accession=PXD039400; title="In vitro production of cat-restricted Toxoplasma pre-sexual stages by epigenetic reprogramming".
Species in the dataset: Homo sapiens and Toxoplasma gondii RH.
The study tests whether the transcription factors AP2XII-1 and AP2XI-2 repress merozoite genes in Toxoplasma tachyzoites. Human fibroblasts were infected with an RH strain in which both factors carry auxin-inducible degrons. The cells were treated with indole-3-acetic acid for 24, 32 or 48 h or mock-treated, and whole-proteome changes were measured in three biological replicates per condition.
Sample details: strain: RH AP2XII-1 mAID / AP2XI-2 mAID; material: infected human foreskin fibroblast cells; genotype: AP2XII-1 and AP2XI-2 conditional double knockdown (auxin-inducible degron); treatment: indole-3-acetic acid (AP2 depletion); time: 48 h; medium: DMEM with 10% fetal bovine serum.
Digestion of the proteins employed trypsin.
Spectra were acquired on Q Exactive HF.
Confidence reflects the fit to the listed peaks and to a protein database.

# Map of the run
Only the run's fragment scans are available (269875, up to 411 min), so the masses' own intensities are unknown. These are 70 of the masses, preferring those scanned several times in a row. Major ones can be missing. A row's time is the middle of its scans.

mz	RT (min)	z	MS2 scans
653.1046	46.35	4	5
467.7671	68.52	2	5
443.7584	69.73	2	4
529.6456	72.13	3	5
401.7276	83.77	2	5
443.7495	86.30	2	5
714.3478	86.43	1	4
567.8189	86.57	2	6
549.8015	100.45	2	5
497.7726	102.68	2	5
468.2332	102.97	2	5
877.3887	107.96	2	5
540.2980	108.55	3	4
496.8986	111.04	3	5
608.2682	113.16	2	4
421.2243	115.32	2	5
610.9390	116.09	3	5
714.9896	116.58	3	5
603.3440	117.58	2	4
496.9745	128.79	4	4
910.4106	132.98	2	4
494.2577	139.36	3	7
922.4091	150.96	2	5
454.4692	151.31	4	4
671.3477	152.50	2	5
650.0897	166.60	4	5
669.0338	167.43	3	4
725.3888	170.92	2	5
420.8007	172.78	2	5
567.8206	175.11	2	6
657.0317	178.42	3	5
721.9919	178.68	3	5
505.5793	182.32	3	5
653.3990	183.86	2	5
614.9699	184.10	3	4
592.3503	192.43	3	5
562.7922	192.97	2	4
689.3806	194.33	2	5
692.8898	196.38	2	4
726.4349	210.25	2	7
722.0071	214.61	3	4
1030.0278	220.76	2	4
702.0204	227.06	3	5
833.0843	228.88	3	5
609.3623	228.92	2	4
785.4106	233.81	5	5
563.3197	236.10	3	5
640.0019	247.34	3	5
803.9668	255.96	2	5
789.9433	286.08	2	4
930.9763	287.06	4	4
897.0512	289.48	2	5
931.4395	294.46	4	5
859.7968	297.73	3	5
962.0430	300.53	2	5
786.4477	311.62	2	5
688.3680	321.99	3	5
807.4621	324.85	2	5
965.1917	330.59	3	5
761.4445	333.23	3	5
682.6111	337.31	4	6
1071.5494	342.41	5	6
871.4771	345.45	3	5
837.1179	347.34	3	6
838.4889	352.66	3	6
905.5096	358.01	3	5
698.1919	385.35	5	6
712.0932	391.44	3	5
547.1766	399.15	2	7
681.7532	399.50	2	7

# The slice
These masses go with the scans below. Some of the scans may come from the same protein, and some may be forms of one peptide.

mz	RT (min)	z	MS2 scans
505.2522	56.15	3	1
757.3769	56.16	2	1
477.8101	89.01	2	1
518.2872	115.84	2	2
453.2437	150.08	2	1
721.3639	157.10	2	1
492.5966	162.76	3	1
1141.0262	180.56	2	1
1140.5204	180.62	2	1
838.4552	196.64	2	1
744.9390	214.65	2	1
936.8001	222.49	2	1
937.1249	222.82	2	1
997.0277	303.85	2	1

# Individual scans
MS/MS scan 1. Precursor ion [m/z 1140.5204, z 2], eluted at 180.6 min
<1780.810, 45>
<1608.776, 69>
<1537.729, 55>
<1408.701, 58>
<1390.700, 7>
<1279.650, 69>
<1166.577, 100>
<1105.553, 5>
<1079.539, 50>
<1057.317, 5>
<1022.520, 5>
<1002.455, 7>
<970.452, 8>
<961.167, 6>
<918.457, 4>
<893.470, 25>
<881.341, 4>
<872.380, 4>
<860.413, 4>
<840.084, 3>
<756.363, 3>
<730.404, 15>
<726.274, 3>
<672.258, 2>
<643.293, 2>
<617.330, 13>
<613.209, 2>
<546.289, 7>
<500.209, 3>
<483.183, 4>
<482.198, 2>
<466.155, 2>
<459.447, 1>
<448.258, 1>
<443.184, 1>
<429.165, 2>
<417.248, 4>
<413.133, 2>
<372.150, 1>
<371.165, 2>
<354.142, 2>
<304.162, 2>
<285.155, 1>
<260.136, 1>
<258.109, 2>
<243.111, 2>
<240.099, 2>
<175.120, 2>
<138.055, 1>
Candidate: GGQQEGDAEELSGEYLAELER
Assignment confidence: very strong
Protein: Mrna cleavage factor family protein (TGVEG_221190, B9QH49, Toxoplasma gondii)
Matched peaks: 175.120 = y1 +R, 304.162 = y2 +E, 417.248 = y3 +L, 546.289 = y4 +E, 617.330 = y5 +A, 730.404 = y6 +L, 893.470 = y7 +Y, 1022.520 = y8 +E, 1079.539 = y9 +G, 1166.577 = y10 +S, 1279.650 = y11 +L, 1408.701 = y12 +E, 1537.729 = y13 +E, 1608.776 = y14 +A, 1780.810 = y16 +GD, 243.111 = b3 +GGQ, 371.165 = b4 +Q, 500.209 = b5 +E, 672.258 = b7 +GD, 1390.700 = y12-H2O, 354.142 = b4-NH3, 482.198 = b5-H2O, 483.183 = b5-NH3, 726.274 = b8-NH3, 240.099 = internal QE-H2O, 258.109 = internal QE

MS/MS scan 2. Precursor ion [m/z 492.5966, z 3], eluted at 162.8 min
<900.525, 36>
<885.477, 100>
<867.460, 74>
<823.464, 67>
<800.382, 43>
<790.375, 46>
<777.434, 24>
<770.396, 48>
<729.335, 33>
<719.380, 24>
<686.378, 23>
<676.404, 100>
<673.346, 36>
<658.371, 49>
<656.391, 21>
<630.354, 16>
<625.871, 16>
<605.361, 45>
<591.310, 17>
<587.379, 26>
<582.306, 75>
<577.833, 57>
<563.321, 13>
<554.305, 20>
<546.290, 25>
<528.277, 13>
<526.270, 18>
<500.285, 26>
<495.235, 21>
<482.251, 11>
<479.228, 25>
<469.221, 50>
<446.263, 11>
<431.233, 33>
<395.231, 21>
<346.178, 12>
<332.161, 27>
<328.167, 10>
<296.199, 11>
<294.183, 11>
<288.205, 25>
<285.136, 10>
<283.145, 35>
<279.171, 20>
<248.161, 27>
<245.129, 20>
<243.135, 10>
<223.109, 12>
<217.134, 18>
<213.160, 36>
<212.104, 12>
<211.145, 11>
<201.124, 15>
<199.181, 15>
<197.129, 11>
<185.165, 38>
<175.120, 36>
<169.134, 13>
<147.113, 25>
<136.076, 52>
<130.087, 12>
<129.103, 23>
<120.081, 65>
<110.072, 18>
Candidate: IHW(diox)LM(ox)AALPFTK
Assignment confidence: very weak
Protein: Protein GPR107 (GPR107, Q5VW38, Homo sapiens), if the peptide is right
Matched peaks: 147.113 = y1 +K, 248.161 = y2 +T, 395.231 = y3 +F, 605.361 = y5 +LP, 676.404 = y6 +A, 469.221 = b3 +IHW(diox), 582.306 = b4 +L, 729.335 = b5 +M(ox), 800.382 = b6 +A, 129.103 = y1-H2O, 130.087 = y1-NH3, 294.183 = y5-H2O 2+, 328.167 = internal PFT-H2O, 346.178 = internal PFT, 110.072 = immonium H, 120.081 = immonium F

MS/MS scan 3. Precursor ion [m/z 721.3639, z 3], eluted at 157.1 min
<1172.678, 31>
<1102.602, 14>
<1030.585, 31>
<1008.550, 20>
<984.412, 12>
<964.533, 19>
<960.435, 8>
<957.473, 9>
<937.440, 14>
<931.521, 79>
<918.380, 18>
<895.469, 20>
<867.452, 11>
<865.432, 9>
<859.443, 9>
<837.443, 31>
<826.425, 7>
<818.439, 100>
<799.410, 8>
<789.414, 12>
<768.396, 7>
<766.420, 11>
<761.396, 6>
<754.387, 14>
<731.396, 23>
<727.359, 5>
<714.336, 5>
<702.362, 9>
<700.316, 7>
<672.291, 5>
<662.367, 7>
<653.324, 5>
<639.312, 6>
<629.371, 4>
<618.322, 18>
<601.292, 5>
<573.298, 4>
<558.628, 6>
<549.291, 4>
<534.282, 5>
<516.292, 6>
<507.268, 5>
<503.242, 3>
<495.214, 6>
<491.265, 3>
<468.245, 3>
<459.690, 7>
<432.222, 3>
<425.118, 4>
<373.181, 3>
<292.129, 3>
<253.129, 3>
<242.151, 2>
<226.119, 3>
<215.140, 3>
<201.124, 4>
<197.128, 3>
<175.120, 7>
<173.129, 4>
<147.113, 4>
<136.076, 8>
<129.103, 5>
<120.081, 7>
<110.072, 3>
Candidate: AATESGDSQAAAAVLSIQESVR picked at isotope +1
Assignment confidence: strong
Protein: Transmembrane protein (BN1205_039300, B6KPA4, Toxoplasma gondii)
Matched peaks: 175.120 = y1 +R, 618.322 = y5, 818.439 = y7 +SI, 931.521 = y8 +L, 1030.585 = y9 +V, 1172.678 = y11 +AA, 918.380 = b10, 601.292 = y5-NH3, 226.119 = b3-H2O, 173.129 = internal LS-CO, 201.124 = internal LS, 242.151 = internal IQ

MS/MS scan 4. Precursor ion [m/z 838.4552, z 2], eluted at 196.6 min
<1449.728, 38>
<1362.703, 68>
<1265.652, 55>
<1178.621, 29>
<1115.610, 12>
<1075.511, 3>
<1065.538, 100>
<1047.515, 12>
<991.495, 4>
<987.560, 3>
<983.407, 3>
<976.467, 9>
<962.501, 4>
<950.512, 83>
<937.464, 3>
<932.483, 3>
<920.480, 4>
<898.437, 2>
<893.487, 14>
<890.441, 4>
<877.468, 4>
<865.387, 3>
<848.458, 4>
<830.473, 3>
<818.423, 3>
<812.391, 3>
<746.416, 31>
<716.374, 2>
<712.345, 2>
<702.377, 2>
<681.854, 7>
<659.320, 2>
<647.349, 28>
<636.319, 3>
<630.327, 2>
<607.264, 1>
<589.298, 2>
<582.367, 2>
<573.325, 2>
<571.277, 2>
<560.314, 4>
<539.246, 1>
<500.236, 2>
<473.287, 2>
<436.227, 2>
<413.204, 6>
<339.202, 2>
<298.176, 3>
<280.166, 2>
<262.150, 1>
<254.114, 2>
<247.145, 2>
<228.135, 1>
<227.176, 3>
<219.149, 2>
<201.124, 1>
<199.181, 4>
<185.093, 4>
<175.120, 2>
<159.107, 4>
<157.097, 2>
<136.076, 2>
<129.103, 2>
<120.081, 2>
Candidate: LLSPSLDGFVSSANLR
Assignment confidence: very strong
Protein: Mrna cleavage factor family protein (TGVEG_221190, B9QH49, Toxoplasma gondii)
Matched peaks: 175.120 = y1 +R, 473.287 = y4 +ANL, 560.314 = y5 +S, 647.349 = y6 +S, 746.416 = y7 +V, 893.487 = y8 +F, 950.512 = y9 +G, 1065.538 = y10 +D, 1178.621 = y11 +L, 1265.652 = y12 +S, 1362.703 = y13 +P, 681.854 = y13 2+, 1449.728 = y14 +S, 227.176 = b2 +LL, 630.327 = y6-NH3, 1047.515 = y10-H2O, 716.374 = y14-H2O 2+, 199.181 = a2, 157.097 = internal SP-CO, 185.093 = internal SP, 201.124 = internal LS, 219.149 = internal FV-CO, 228.135 = internal NL, 247.145 = internal FV, 280.166 = internal LSP-H2O, 298.176 = internal LSP, 413.204 = internal PSLD, 120.081 = immonium F

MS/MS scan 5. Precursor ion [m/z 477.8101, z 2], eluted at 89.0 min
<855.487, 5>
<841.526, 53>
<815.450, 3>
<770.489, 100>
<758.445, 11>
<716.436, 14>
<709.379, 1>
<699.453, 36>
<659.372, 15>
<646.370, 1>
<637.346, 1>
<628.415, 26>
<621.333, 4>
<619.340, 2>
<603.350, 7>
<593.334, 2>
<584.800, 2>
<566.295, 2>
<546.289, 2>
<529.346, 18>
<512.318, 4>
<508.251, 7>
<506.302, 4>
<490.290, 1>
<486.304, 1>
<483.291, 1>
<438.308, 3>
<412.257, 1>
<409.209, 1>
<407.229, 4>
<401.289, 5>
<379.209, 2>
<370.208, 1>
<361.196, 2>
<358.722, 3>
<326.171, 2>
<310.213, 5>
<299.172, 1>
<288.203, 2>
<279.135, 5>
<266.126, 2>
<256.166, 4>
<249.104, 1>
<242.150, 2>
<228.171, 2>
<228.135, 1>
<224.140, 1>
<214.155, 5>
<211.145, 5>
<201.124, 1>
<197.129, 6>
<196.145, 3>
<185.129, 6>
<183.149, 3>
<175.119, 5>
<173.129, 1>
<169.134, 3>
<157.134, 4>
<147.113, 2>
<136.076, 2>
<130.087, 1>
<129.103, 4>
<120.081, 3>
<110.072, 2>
Candidate: LAAAVQILR
Assignment confidence: very strong
Protein: Transmembrane protein (BN1205_039300, B6KPA4, Toxoplasma gondii)
Matched peaks: 175.119 = y1 +R, 288.203 = y2 +L, 401.289 = y3 +I, 529.346 = y4 +Q, 628.415 = y5 +V, 699.453 = y6 +A, 770.489 = y7 +A, 841.526 = y8 +A, 185.129 = b2 +LA, 256.166 = b3 +A, 512.318 = y4-NH3, 157.134 = a2, 228.171 = a3, 214.155 = internal QI-CO, 228.135 = internal VQ, 242.150 = internal QI, 299.172 = internal AVQ, 370.208 = internal AAVQ, 412.257 = internal AVQI

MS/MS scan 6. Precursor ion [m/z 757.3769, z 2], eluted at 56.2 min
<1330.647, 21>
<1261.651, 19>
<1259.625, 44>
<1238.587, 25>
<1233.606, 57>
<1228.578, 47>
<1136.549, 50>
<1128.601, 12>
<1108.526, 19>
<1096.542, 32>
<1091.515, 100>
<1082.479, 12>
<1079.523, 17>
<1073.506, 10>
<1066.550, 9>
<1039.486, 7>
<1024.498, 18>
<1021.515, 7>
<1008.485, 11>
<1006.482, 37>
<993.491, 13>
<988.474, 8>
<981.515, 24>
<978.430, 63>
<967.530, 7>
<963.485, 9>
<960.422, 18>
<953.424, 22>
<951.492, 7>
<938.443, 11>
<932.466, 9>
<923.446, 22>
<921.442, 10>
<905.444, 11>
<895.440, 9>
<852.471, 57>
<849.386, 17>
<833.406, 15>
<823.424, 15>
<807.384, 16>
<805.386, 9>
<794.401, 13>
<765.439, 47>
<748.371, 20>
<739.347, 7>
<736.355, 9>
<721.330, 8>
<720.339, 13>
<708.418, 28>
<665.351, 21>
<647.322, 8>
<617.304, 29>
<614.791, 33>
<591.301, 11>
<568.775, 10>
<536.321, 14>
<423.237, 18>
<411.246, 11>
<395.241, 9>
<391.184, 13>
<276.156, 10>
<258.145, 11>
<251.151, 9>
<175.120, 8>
Candidate: TALHLEEETVDEK
Assignment confidence: very strong
Protein: Transmembrane protein (BN1205_039300, B6KPA4, Toxoplasma gondii)
Matched peaks: 276.156 = y2 +EK, 391.184 = y3 +D, 591.301 = y5 +TV, 720.339 = y6 +E, 849.386 = y7 +E, 978.430 = y8 +E, 1091.515 = y9 +L, 1228.578 = y10 +H, 614.791 = y10 2+, 423.237 = b4, 536.321 = b5 +L, 794.401 = b7 +EE, 923.446 = b8 +E, 1024.498 = b9 +T, 1238.587 = b11 +VD, 258.145 = y2-H2O, 960.422 = y8-H2O, 1073.506 = y9-H2O, 905.444 = b8-H2O, 1006.482 = b9-H2O, 395.241 = a4, 748.371 = prec-H2O 2+, 251.151 = internal LH

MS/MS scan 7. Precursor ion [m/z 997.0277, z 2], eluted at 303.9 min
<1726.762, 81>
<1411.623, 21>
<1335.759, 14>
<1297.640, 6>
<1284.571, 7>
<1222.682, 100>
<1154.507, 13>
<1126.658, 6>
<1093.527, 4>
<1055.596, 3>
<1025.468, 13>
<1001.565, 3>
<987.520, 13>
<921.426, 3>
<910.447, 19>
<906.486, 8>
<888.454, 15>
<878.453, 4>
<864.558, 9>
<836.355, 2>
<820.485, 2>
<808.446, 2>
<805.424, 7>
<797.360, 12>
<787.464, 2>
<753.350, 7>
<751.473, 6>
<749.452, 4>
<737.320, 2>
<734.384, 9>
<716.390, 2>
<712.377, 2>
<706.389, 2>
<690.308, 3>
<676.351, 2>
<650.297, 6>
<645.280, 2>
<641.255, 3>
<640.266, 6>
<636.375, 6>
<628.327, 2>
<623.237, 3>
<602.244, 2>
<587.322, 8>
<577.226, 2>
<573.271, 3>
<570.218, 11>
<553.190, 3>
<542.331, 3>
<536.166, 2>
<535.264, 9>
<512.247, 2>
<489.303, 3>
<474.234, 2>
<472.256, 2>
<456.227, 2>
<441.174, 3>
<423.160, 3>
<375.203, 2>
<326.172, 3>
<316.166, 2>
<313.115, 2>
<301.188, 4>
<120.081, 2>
Candidate: QNSQEALPAFSALFATVAK
Assignment confidence: strong
Protein: Transmembrane protein (BN1205_039300, B6KPA4, Toxoplasma gondii)
Matched peaks: 489.303 = y5, 636.375 = y6 +F, 749.452 = y7 +L, 820.485 = y8 +A, 1222.682 = y12, 1335.759 = y13 +L, 313.115 = b3-NH3, 441.174 = b4-NH3, 570.218 = b5-NH3, 640.266 = b6-H2O, 641.255 = b6-NH3, 753.350 = b7-H2O, 921.426 = b9-H2O, 316.166 = internal PAF, 474.234 = internal PAFSA, 587.322 = internal PAFSAL, 120.081 = immonium F
Further peaks fit a co-eluting peptide: LDFENALTEVKPAFGAEEDLFDSC(cam)LR/3 at m/z 996.15, with 535.264 = y4, 690.308 = b6, 797.360 = y6, 910.447 = y7, 1025.468 = y8, 1154.507 = y9, 1726.762 = y15

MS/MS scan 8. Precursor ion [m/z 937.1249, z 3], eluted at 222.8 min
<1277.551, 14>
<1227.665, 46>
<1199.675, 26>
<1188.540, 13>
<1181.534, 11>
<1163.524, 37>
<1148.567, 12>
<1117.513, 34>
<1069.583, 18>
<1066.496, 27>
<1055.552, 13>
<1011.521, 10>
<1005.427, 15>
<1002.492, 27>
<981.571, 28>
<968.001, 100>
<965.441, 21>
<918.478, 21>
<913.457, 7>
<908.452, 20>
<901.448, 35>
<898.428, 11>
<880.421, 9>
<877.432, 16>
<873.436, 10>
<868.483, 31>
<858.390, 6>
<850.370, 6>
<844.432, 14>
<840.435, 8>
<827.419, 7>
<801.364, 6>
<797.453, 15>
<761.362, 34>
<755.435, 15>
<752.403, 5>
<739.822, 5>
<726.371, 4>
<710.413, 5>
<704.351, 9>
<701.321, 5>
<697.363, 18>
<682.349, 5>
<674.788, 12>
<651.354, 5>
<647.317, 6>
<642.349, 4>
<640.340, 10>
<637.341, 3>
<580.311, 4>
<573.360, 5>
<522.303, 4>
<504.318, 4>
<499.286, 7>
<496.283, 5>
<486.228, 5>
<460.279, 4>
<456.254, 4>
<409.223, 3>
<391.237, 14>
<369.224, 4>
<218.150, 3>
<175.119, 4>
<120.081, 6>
Candidate: GPDPFWSSPPVGSHQYWQLSVSPPR picked at isotope +1
Assignment confidence: moderate
Protein: Transmembrane protein (BN1205_039300, B6KPA4, Toxoplasma gondii), if the peptide is right
Matched peaks: 175.119 = y1 +R, 369.224 = y3 +PP, 456.254 = y4 +S, 642.349 = y6 +SV, 755.435 = y7 +L, 1069.583 = y9 +WQ, 968.001 = y17 2+, 1011.521 = y18 2+ +S, 1002.492 = y18-H2O 2+, 120.081 = immonium F

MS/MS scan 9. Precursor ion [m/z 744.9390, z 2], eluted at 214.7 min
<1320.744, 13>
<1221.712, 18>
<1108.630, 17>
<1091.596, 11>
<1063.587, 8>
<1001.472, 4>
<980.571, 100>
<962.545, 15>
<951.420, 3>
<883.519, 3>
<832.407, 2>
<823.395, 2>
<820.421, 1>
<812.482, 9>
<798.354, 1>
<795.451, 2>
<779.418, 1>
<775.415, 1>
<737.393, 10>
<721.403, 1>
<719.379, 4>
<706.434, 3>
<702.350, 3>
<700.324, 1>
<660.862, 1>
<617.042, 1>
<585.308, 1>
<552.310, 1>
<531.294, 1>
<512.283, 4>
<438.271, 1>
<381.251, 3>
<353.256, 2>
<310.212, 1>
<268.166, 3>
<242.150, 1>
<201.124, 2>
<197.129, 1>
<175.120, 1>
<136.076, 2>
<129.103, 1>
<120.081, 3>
Candidate: APVLQPAPWLQLR
Assignment confidence: very strong
Protein: Transmembrane protein (BN1205_039300, B6KPA4, Toxoplasma gondii)
Matched peaks: 175.120 = y1 +R, 812.482 = y6, 883.519 = y7 +A, 980.571 = y8 +P, 1108.630 = y9 +Q, 1221.712 = y10 +L, 268.166 = b3 +APV, 381.251 = b4 +L, 795.451 = y6-NH3, 1091.596 = y9-NH3, 353.256 = a4, 197.129 = internal PV, 242.150 = internal LQ, 310.212 = internal PVL, 438.271 = internal PVLQ

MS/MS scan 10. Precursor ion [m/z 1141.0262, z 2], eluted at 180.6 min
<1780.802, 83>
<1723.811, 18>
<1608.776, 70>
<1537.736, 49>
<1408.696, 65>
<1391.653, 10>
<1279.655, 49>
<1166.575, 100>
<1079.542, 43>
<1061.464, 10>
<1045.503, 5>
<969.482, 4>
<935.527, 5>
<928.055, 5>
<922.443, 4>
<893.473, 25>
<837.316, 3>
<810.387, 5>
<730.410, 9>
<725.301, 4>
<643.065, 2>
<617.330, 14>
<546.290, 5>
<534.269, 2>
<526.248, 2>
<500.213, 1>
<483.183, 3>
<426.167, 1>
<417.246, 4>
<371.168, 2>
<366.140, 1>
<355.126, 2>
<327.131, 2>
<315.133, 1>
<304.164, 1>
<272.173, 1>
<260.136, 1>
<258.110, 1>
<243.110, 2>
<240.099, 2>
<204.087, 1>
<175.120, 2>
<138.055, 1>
Candidate: GGQQEGDAEELSGEYLAELER picked at isotope +1
Assignment confidence: very strong
Protein: Mrna cleavage factor family protein (TGVEG_221190, B9QH49, Toxoplasma gondii)
Matched peaks: 175.120 = y1 +R, 304.164 = y2 +E, 417.246 = y3 +L, 546.290 = y4 +E, 617.330 = y5 +A, 730.410 = y6 +L, 893.473 = y7 +Y, 1079.542 = y9 +GE, 1166.575 = y10 +S, 1279.655 = y11 +L, 1408.696 = y12 +E, 1537.736 = y13 +E, 1608.776 = y14 +A, 1723.811 = y15 +D, 1780.802 = y16 +G, 243.110 = b3 +GGQ, 371.168 = b4 +Q, 500.213 = b5 +E, 1391.653 = y12-NH3, 483.183 = b5-NH3, 240.099 = internal QE-H2O, 258.110 = internal QE, 315.133 = internal QEG

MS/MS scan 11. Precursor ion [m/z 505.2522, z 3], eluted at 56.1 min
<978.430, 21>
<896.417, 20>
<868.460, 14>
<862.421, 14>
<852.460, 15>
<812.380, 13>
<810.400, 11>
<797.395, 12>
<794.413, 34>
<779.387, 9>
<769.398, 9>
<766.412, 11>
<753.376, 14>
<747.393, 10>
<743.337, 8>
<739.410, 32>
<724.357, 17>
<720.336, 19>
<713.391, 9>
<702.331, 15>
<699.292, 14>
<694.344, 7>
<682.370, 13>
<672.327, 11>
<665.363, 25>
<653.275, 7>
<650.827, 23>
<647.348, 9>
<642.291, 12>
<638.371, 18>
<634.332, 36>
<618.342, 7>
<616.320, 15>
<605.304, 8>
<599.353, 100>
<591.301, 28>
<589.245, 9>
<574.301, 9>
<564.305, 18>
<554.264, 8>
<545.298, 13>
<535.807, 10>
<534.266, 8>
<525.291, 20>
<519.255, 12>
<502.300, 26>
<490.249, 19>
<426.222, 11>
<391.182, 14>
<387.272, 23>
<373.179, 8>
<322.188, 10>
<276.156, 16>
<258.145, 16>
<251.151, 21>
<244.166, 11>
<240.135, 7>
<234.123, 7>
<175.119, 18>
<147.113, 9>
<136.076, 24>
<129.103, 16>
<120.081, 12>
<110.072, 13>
The same neutral mass as scan 6, at another charge and at about the same time. The peaks in common include that scan's b7, y2, y3, y5, y6 and y8.
Candidate: TALHLEEETVDEK
Assignment confidence: very strong
Protein: Transmembrane protein (BN1205_039300, B6KPA4, Toxoplasma gondii)
Matched peaks: 147.113 = y1 +K, 276.156 = y2 +E, 391.182 = y3 +D, 490.249 = y4 +V, 591.301 = y5 +T, 720.336 = y6 +E, 978.430 = y8 +EE, 665.363 = b6, 794.413 = b7 +E, 129.103 = y1-H2O, 258.145 = y2-H2O, 373.179 = y3-H2O, 702.331 = y6-H2O, 647.348 = b6-H2O, 766.412 = a7, 322.188 = internal ALH, 110.072 = immonium H

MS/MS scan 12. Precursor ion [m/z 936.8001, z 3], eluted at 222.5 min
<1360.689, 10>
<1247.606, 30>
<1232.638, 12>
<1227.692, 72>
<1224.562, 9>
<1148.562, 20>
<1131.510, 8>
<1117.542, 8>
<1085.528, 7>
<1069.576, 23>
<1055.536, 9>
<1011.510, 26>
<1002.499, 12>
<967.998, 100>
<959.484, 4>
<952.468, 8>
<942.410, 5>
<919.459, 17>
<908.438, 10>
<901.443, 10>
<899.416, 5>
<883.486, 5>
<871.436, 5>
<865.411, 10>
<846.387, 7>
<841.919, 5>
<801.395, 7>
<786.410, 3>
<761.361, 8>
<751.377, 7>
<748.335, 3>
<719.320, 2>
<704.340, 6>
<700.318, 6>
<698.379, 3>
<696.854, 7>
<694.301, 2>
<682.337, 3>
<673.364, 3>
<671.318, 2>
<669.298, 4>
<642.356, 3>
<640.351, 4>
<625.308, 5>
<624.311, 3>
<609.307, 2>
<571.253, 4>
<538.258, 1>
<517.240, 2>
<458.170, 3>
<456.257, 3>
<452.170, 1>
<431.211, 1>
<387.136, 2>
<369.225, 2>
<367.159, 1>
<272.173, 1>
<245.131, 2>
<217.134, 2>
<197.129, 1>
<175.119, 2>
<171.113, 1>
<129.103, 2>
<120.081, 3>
Candidate: GPDPFWSSPPVGSHQYWQLSVSPPR
Assignment confidence: strong
Protein: Transmembrane protein (BN1205_039300, B6KPA4, Toxoplasma gondii)
Matched peaks: 175.119 = y1 +R, 272.173 = y2 +P, 369.225 = y3 +P, 456.257 = y4 +S, 642.356 = y6 +SV, 883.486 = y8 +QL, 1069.576 = y9 +W, 1232.638 = y10 +Y, 1360.689 = y11 +Q, 919.459 = y16 2+, 967.998 = y17 2+ +P, 1011.510 = y18 2+ +S, 367.159 = b4, 700.318 = b6 +FW, 1224.562 = b12, 959.484 = y17-NH3 2+, 1002.499 = y18-H2O 2+, 197.129 = internal PV, 120.081 = immonium F

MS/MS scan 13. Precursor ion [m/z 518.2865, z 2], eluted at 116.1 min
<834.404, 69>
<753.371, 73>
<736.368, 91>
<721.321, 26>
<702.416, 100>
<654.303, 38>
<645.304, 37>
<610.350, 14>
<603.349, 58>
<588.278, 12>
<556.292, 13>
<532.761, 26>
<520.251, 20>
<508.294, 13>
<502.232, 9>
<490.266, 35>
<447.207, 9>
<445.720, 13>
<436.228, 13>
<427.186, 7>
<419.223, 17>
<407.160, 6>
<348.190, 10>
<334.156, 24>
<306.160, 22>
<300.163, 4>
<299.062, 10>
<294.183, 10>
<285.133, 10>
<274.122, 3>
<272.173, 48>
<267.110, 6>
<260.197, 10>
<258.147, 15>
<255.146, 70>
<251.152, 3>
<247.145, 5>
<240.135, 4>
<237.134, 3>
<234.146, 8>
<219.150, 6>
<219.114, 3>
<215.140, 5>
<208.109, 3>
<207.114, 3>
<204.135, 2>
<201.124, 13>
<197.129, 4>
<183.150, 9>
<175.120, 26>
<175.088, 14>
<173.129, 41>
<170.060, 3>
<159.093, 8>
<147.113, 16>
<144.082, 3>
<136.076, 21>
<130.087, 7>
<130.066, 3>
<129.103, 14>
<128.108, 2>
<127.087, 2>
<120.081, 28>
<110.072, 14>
Candidate: FWVLAANSK
Assignment confidence: very strong
Protein: Transmembrane protein (BN1205_039300, B6KPA4, Toxoplasma gondii)
Matched peaks: 147.113 = y1 +K, 234.146 = y2 +S, 348.190 = y3 +N, 419.223 = y4 +A, 490.266 = y5 +A, 603.349 = y6 +L, 702.416 = y7 +V, 334.156 = b2 +FW, 129.103 = y1-H2O, 130.087 = y1-NH3, 306.160 = a2, 120.081 = immonium F, 159.093 = immonium W

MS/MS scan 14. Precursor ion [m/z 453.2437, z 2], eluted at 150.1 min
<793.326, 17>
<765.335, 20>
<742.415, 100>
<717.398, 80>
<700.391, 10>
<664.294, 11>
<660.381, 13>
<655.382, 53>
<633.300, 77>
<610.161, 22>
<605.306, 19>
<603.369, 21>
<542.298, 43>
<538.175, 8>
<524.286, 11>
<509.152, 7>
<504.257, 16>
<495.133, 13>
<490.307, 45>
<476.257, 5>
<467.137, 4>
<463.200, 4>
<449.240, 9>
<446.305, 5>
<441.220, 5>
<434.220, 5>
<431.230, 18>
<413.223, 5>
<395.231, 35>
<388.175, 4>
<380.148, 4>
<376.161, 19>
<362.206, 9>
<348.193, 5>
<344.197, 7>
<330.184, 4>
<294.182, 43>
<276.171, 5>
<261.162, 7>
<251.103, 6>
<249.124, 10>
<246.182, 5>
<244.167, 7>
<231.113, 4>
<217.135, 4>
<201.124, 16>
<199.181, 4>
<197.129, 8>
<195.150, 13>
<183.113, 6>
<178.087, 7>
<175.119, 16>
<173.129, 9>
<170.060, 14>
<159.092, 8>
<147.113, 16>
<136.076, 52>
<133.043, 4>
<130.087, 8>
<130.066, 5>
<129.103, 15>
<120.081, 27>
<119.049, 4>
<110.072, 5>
Candidate: YSLFTFK
Assignment confidence: very strong
Protein: Mrna cleavage factor family protein (TGVEG_221190, B9QH49, Toxoplasma gondii)
Matched peaks: 147.113 = y1 +K, 294.182 = y2 +F, 395.231 = y3 +T, 542.298 = y4 +F, 655.382 = y5 +L, 742.415 = y6 +S, 251.103 = b2 +YS, 129.103 = y1-H2O, 130.087 = y1-NH3, 276.171 = y2-H2O, 524.286 = y4-H2O, 330.184 = internal SLF-H2O, 344.197 = internal LFT-H2O, 348.193 = internal SLF, 362.206 = internal LFT, 449.240 = internal SLFT, 120.081 = immonium F, 136.076 = immonium Y

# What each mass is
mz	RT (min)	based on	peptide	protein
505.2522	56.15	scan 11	TALHLEEETVDEK	Transmembrane protein (B6KPA4)
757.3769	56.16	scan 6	TALHLEEETVDEK	Transmembrane protein (B6KPA4)
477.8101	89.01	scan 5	LAAAVQILR	Transmembrane protein (B6KPA4)
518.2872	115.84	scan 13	FWVLAANSK	Transmembrane protein (B6KPA4)
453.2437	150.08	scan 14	YSLFTFK	Mrna cleavage factor family protein (B9QH49)
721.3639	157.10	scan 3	AATESGDSQAAAAVLSIQESVR picked at isotope +1	Transmembrane protein (B6KPA4)
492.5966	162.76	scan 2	IHW(diox)LM(ox)AALPFTK (only a guess)	GPR107, if the peptide is right
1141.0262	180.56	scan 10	GGQQEGDAEELSGEYLAELER picked at isotope +1	Mrna cleavage factor family protein (B9QH49)
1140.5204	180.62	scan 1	GGQQEGDAEELSGEYLAELER	Mrna cleavage factor family protein (B9QH49)
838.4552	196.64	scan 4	LLSPSLDGFVSSANLR	Mrna cleavage factor family protein (B9QH49)
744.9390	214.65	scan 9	APVLQPAPWLQLR	Transmembrane protein (B6KPA4)
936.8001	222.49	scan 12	GPDPFWSSPPVGSHQYWQLSVSPPR	Transmembrane protein (B6KPA4)
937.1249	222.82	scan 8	GPDPFWSSPPVGSHQYWQLSVSPPR picked at isotope +1 (uncertain)	Transmembrane protein (B6KPA4), if the peptide is right
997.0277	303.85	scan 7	QNSQEALPAFSALFATVAK	Transmembrane protein (B6KPA4)

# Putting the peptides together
- Scans 1, 4, 10 and 14: 3 peptides of Mrna cleavage factor family protein (TGVEG_221190, B9QH49, Toxoplasma gondii). These scans cover residues 207-213, 344-359 and 363-383 of its 414 residues.
- Scans 3, 5, 6, 7, 9, 11, 12 and 13: 7 peptides of Transmembrane protein (BN1205_039300, B6KPA4, Toxoplasma gondii). These scans cover residues 88-112, 152-164, 210-218, 229-247, 259-267, 295-307 and 358-379 of its 416 residues. Scan 8 may belong here too.